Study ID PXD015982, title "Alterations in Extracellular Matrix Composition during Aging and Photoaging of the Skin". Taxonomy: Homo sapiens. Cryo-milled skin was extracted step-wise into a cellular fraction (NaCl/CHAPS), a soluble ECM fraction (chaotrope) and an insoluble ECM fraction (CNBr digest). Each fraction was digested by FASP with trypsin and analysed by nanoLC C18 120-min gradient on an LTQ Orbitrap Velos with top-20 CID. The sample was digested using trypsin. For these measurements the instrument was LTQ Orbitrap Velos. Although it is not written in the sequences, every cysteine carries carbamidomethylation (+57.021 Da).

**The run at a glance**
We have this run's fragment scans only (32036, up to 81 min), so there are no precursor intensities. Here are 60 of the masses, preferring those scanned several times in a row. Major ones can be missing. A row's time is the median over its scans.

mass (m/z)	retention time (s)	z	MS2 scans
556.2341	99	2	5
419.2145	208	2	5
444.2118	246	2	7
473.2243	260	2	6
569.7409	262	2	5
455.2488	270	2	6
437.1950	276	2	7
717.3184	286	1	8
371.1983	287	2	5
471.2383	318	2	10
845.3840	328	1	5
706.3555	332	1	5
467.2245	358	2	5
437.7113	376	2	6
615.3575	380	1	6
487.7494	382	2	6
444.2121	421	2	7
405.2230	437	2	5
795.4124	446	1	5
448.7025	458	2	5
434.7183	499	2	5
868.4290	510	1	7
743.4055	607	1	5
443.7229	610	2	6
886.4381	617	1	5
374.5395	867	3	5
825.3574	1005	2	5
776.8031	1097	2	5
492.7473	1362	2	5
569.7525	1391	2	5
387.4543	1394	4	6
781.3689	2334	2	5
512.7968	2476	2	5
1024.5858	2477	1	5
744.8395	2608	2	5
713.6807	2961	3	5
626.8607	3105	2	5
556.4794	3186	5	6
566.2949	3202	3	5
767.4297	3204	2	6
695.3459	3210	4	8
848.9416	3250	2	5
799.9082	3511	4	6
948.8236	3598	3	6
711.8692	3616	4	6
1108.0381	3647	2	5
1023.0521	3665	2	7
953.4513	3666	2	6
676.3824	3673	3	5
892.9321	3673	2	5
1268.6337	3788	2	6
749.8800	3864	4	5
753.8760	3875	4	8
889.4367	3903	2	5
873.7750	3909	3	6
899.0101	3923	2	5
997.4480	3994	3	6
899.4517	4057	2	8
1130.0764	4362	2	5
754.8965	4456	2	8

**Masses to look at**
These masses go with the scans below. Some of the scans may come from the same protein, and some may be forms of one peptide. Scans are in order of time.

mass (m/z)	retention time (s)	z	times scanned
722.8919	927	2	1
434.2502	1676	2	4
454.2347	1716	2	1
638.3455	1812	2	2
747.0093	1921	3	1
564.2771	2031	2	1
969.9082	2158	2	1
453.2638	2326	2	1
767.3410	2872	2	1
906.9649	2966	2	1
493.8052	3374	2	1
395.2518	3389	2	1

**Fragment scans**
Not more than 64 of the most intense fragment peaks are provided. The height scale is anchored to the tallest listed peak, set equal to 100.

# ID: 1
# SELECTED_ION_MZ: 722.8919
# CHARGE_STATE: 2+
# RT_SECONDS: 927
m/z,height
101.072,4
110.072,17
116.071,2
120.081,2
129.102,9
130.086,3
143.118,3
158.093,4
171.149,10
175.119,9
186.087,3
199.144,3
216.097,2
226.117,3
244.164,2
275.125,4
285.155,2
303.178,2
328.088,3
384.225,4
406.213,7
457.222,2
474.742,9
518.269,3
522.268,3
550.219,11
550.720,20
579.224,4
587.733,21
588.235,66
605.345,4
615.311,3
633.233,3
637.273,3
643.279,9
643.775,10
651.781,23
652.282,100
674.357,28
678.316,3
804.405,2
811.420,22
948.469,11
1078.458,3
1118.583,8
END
Ranked matches:
#1 VVQGLHHGVSQAGR: 99%
Ions assigned: 175.119 y1 +R, 303.178 y3 +AG, 518.269 y5 +SQ, 674.357 y7 +GV, 811.420 y8 +H, 406.213 y8++, 948.469 y9 +H, 474.742 y9++, 1118.583 y11 +GL, 199.144 b2 +VV, 384.225 b4 +QG, 158.093 y1-NH3, 615.311 y12-NH3++, 171.149 a2, 285.155 int. VQG, 101.072 imm(Q), 110.072 imm(H)

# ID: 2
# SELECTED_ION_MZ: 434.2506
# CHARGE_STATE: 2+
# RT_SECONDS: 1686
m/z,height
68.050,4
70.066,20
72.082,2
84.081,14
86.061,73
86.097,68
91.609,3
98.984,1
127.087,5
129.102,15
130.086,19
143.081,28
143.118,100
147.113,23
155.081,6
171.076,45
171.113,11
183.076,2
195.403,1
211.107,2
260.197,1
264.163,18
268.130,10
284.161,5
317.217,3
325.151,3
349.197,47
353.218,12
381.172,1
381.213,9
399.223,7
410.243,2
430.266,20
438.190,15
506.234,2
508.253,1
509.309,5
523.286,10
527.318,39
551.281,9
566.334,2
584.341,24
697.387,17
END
Ranked matches: no peptide assigned

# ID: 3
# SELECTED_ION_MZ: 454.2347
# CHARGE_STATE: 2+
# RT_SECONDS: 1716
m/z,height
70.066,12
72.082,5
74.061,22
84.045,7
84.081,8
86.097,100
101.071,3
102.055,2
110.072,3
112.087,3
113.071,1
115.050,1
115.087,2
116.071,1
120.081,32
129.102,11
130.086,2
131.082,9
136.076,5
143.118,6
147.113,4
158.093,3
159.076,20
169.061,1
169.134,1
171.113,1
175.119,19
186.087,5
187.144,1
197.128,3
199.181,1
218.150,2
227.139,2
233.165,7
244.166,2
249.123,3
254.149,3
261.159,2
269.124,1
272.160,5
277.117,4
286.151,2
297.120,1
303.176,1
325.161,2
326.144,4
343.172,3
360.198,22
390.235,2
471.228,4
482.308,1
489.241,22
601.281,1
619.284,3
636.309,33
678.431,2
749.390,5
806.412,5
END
Ranked matches:
#1 TGLFEGQR: 99%
Ions assigned: 175.119 y1 +R, 303.176 y2 +Q, 360.198 y3 +G, 489.241 y4 +E, 636.309 y5 +F, 749.390 y6 +L, 806.412 y7 +G, 159.076 b2 +TG, 272.160 b3 +L, 158.093 y1-NH3, 286.151 y2-NH3, 343.172 y3-NH3, 471.228 y4-H2O, 619.284 y5-NH3, 254.149 b3-H2O, 74.061 a1, 131.082 a2, 244.166 a3, 143.118 int. GL-CO, 171.113 int. GL, 186.087 int. GQ, 233.165 int. LF-CO, 249.123 int. FE-CO, 261.159 int. LF, 277.117 int. FE, 84.045 imm(E-H2O), 86.097 imm(L/I), 101.071 imm(Q), 102.055 imm(E), 112.087 imm(R-NH3), 120.081 imm(F)

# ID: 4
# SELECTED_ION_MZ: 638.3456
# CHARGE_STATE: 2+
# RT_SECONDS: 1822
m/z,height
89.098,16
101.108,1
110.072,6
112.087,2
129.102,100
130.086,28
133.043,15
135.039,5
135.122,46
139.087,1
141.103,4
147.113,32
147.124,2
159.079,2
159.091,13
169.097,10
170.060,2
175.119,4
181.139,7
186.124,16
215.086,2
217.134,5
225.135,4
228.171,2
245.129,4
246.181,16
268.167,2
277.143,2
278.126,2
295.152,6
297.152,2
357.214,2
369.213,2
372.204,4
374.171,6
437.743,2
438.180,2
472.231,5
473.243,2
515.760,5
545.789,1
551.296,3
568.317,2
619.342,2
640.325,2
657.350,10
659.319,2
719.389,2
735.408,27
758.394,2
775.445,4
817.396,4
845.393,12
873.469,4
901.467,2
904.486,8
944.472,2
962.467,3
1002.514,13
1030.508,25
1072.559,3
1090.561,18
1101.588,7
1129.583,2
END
Ranked matches:
#1 GKWERPFEVK: 99%
Ions assigned: 147.113 y1 +K, 246.181 y2 +V, 619.342 y5 +PFE, 775.445 y6 +R, 904.486 y7 +E, 1090.561 y8 +W, 545.789 y8++, 186.124 b2 +GK, 372.204 b3 +W, 657.350 b5 +ER, 901.467 b7 +PF, 1030.508 b8 +E, 515.760 b8++, 1129.583 b9 +V, 129.102 y1-H2O, 130.086 y1-NH3, 228.171 y2-H2O, 357.214 y3-H2O, 1072.559 y8-H2O, 169.097 b2-NH3, 640.325 b5-NH3, 873.469 a7, 1002.514 a8, 1101.588 a9, 374.171 int. PFE, 472.231 int. WER, 473.243 int. PFEV, 101.108 imm(K), 112.087 imm(R-NH3), 159.091 imm(W)

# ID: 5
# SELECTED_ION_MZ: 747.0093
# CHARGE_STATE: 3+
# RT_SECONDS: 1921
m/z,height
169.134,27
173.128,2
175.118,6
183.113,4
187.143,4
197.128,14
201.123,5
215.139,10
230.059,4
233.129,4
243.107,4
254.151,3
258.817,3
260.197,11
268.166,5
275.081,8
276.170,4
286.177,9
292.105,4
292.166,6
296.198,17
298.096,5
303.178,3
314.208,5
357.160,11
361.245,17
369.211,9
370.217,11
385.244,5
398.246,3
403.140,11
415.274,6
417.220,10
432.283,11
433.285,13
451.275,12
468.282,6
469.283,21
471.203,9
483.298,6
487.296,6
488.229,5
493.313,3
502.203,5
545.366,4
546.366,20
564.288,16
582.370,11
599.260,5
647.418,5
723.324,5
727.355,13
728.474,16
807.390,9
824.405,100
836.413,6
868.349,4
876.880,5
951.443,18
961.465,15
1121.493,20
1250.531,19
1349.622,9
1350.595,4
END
Ranked matches:
#1 YKPVCNQVECHPYFNQR: 99%
Ions assigned: 175.118 y1 +R, 303.178 y2 +Q, 417.220 y3 +N, 564.288 y4 +F, 727.355 y5 +Y, 824.405 y6 +P, 961.465 y7 +H, 1121.493 y8 +C, 1250.531 y9 +E, 292.166 b2 +YK, 357.160 int. PVC, 403.140 int. CNQ, 471.203 int. PVCN, 599.260 int. PVCNQ

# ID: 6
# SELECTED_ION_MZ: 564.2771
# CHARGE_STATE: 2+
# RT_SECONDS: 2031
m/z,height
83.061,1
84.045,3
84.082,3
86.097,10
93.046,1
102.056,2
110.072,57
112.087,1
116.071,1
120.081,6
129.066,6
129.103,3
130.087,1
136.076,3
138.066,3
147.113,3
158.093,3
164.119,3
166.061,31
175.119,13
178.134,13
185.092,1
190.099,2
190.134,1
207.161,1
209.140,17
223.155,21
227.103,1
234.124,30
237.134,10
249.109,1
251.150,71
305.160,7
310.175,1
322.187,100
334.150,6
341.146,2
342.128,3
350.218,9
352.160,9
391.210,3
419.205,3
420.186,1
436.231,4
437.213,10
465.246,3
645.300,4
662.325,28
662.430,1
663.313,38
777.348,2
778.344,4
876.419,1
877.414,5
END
Ranked matches:
#1 LHVDPEN[Deamidated]FR: 99%
Ions assigned: 175.119 y1 +R, 322.187 y2 +F, 437.213 y3 +N[Deamidated], 663.313 y5 +PE, 251.150 b2 +LH, 350.218 b3 +V, 465.246 b4 +D, 158.093 y1-NH3, 305.160 y2-NH3, 419.205 y3-H2O, 420.186 y3-NH3, 645.300 y5-H2O, 223.155 a2, 209.140 int. HV-CO, 227.103 int. PE, 237.134 int. HV, 342.128 int. DPE, 352.160 int. HVD, 84.045 imm(E-H2O), 86.097 imm(L/I), 102.056 imm(E), 110.072 imm(H), 112.087 imm(R-NH3), 120.081 imm(F)

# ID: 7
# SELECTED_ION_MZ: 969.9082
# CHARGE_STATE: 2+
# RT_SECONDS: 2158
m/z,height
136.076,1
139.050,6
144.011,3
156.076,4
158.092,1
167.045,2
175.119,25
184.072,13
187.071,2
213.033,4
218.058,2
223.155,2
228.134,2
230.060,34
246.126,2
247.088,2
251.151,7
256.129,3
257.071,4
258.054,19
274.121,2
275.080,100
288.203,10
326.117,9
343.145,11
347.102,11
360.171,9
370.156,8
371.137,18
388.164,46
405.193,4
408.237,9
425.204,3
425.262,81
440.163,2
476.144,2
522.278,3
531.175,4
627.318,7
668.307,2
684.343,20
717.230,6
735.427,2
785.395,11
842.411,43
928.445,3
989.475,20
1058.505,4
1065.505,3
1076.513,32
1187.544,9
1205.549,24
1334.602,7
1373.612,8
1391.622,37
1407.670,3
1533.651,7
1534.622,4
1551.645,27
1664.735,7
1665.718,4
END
Ranked matches:
#1 CNLCGEESFGTGSDHLR: 99%
Ions assigned: 175.119 y1 +R, 288.203 y2 +L, 425.262 y3 +H, 627.318 y5 +SD, 684.343 y6 +G, 785.395 y7 +T, 842.411 y8 +G, 989.475 y9 +F, 1076.513 y10 +S, 1205.549 y11 +E, 1334.602 y12 +E, 1391.622 y13 +G, 1551.645 y14 +C, 1664.735 y15 +L, 275.080 b2 +CN, 388.164 b3 +L, 158.092 y1-NH3, 408.237 y3-NH3, 522.278 y4-H2O, 1058.505 y10-H2O, 1187.544 y11-H2O, 1373.612 y13-H2O, 1533.651 y14-H2O, 1534.622 y14-NH3, 257.071 b2-H2O, 258.054 b2-NH3, 370.156 b3-H2O, 371.137 b3-NH3, 531.175 b4-NH3, 717.230 b6-NH3, 247.088 a2, 360.171 a3, 187.071 int. GE, 218.058 int. CG, 223.155 int. HL-CO, 228.134 int. NL, 246.126 int. LC-CO, 251.151 int. HL, 274.121 int. LC, 347.102 int. CGE, 476.144 int. CGEE

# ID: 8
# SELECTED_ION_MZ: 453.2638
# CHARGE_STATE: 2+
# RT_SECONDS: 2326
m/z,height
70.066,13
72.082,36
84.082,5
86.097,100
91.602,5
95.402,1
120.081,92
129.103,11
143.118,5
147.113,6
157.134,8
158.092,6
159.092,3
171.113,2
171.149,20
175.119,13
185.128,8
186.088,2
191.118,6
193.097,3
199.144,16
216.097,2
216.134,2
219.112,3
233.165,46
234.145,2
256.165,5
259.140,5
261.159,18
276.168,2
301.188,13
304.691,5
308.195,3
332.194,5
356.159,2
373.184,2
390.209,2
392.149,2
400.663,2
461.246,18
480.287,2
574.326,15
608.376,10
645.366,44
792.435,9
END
Ranked matches:
#1 LFALANTR: 99%
Ions assigned: 175.119 y1 +R, 276.168 y2 +T, 390.209 y3 +N, 461.246 y4 +A, 574.326 y5 +L, 645.366 y6 +A, 792.435 y7 +F, 261.159 b2 +LF, 332.194 b3 +A, 158.092 y1-NH3, 259.140 y2-NH3, 373.184 y3-NH3, 233.165 a2, 157.134 int. AL-CO, 185.128 int. AL, 186.088 int. AN, 191.118 int. FA-CO, 216.097 int. NT, 219.112 int. FA, 256.165 int. ALA, 86.097 imm(L/I), 120.081 imm(F)

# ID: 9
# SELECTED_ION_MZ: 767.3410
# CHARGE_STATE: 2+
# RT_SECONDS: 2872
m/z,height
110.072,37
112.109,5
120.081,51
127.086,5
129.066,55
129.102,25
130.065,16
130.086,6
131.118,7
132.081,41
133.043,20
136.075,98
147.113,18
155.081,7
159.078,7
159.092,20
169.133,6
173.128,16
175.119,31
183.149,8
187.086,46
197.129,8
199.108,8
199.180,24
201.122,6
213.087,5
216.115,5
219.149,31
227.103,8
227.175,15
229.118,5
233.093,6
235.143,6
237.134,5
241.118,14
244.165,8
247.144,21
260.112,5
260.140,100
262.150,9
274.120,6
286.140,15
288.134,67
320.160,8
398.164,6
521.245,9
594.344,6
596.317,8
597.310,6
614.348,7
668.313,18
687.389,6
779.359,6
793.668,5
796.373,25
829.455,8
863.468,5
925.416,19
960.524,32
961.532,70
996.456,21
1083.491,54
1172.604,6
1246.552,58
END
Ranked matches:
#1 TWYSAEQFCVSR: 99%
Ions assigned: 175.119 y1 +R, 262.150 y2 +S, 521.245 y4 +CV, 668.313 y5 +F, 796.373 y6 +Q, 925.416 y7 +E, 996.456 y8 +A, 1083.491 y9 +S, 1246.552 y10 +Y, 288.134 b2 +TW, 779.359 y6-NH3, 260.140 a2, 159.078 int. SA, 120.081 imm(F), 133.043 imm(C(cam)), 136.075 imm(Y), 159.092 imm(W)

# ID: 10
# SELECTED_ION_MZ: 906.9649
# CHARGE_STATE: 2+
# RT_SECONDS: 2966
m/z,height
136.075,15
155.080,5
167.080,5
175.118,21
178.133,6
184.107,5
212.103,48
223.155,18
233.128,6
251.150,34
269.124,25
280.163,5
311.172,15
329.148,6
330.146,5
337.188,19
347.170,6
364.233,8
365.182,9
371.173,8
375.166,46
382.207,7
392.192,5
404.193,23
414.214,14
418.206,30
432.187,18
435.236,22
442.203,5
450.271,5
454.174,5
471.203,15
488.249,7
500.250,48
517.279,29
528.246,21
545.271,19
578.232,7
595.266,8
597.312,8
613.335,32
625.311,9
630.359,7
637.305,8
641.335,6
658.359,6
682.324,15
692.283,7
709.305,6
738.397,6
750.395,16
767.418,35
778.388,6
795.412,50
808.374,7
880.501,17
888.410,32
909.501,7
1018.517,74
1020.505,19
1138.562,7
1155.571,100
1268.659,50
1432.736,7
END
Ranked matches:
#1 LGPNYLHIPVNCPYR: 99%
Ions assigned: 175.118 y1 +R, 435.236 y3 +PY, 595.266 y4 +C, 709.305 y5 +N, 808.374 y6 +V, 1018.517 y8 +IP, 1155.571 y9 +H, 1268.659 y10 +L, 382.207 b4, 545.271 b5 +Y, 658.359 b6 +L, 795.412 b7 +H, 418.206 y3-NH3, 578.232 y4-NH3, 692.283 y5-NH3, 888.410 y7-NH3, 1138.562 y9-NH3, 365.182 b4-NH3, 528.246 b5-NH3, 641.335 b6-NH3, 778.388 b7-NH3, 517.279 a5, 630.359 a6, 767.418 a7, 155.080 int. GP, 184.107 int. PN-CO, 212.103 int. PN, 223.155 int. LH-CO, 251.150 int. LH, 269.124 int. GPN, 311.172 int. PVN, 364.233 int. LHI, 375.166 int. PNY, 414.214 int. YLH, 432.187 int. GPNY, 471.203 int. PVNC, 488.249 int. PNYL, 625.311 int. PNYLH, 738.397 int. PNYLHI, 136.075 imm(Y)

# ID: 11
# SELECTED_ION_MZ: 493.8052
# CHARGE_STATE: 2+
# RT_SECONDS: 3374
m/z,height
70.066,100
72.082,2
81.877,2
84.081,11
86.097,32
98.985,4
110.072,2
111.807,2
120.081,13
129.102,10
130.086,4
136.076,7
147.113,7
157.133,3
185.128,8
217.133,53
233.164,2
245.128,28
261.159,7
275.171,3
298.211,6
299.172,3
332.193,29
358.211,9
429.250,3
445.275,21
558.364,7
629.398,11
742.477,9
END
Ranked matches:
#1 FPIVLVGNK: 70%
#2 something unlisted: 30%
Ions assigned: 147.113 y1 +K, 261.159 y2 +N, 629.398 y6, 742.477 y7 +I, 245.128 b2 +FP, 358.211 b3 +I, 129.102 y1-H2O, 130.086 y1-NH3, 217.133 a2, 70.066 imm(P), 72.082 imm(V), 84.081 imm(K-NH3), 86.097 imm(L/I), 120.081 imm(F)

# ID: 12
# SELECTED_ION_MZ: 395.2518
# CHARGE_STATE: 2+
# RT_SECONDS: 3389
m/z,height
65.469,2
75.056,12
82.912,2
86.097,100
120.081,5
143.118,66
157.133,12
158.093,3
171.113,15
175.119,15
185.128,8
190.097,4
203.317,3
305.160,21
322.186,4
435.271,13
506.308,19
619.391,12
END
Ranked matches:
#1 GILAIFR: 99%
Ions assigned: 175.119 y1 +R, 322.186 y2 +F, 435.271 y3 +I, 506.308 y4 +A, 619.391 y5 +L, 171.113 b2 +GI, 158.093 y1-NH3, 305.160 y2-NH3, 143.118 a2, 157.133 int. LA-CO, 185.128 int. LA, 86.097 imm(L/I), 120.081 imm(F)

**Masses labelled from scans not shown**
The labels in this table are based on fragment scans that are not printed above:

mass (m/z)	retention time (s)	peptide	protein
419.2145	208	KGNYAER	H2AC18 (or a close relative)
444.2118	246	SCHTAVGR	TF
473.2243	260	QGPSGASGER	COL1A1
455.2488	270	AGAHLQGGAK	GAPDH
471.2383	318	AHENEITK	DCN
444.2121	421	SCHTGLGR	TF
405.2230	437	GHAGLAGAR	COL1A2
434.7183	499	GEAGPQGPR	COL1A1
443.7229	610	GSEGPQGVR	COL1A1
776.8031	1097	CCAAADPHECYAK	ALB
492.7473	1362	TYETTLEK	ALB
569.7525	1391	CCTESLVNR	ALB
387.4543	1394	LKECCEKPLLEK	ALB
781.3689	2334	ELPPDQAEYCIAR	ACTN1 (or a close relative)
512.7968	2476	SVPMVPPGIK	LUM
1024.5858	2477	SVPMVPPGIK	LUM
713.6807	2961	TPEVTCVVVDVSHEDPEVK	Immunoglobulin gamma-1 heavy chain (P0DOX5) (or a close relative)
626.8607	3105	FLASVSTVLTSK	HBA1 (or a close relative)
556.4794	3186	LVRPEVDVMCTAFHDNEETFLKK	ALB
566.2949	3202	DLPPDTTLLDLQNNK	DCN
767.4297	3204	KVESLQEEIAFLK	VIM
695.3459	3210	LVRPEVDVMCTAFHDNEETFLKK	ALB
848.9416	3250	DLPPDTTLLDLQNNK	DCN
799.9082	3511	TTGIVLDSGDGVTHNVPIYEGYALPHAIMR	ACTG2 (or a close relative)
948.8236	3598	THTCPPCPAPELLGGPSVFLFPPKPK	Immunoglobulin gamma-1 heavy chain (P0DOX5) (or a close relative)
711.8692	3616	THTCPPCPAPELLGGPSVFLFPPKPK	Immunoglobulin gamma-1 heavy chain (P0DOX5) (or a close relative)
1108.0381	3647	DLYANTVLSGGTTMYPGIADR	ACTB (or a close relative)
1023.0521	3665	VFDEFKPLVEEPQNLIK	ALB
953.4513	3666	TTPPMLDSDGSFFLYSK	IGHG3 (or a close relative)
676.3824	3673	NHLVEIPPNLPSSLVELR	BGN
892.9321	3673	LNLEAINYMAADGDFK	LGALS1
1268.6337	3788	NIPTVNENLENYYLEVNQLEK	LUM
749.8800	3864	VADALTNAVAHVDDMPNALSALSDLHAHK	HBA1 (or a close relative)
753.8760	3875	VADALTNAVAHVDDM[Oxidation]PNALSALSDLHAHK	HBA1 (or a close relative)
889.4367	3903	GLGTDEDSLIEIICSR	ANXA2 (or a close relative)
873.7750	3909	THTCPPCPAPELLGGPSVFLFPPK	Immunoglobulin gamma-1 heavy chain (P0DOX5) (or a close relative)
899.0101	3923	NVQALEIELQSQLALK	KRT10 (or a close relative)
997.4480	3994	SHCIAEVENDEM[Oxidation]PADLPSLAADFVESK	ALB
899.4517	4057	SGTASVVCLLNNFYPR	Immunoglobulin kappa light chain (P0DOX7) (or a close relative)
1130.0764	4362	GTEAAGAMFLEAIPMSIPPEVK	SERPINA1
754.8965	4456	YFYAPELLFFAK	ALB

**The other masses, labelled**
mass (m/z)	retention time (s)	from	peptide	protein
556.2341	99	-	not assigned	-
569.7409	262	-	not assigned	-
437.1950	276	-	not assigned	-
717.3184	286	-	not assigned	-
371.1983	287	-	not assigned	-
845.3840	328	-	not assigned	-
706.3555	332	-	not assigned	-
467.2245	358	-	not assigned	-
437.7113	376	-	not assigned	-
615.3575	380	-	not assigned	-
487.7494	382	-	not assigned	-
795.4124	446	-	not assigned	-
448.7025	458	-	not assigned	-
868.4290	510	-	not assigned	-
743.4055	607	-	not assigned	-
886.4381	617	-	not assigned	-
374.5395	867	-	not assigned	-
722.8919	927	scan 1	VVQGLHHGVSQAGR	SBSN
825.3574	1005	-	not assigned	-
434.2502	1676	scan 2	not assigned	-
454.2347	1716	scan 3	TGLFEGQR	PGM5
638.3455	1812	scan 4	GKWERPFEVK	SERPINA1
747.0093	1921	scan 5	YKPVCNQVECHPYFNQR	AKR1C1 (or a close relative)
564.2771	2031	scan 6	LHVDPEN[Deamidated]FR	HBB (or a close relative)
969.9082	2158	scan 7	CNLCGEESFGTGSDHLR	PGM5
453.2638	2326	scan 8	LFALANTR	LMOD1
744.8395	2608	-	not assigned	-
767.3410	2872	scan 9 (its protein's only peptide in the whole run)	TWYSAEQFCVSR	CD207 (rests on one peptide)
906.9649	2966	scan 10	LGPNYLHIPVNCPYR	CAT
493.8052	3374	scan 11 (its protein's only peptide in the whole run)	FPIVLVGNK (uncertain)	DIRAS3, if the peptide is right (rests on one peptide)
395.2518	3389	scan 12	GILAIFR	LMOD1

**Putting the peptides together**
- Scans 3 and 7: 2 peptides of Phosphoglucomutase-like protein 5 (PGM5, Q15124). These scans cover residues 31-38 and 376-392 of its 567 residues.
- Scans 8 and 12: 2 peptides of Leiomodin-1 (LMOD1, P29536). These scans cover residues 363-370 and 403-409 of its 600 residues.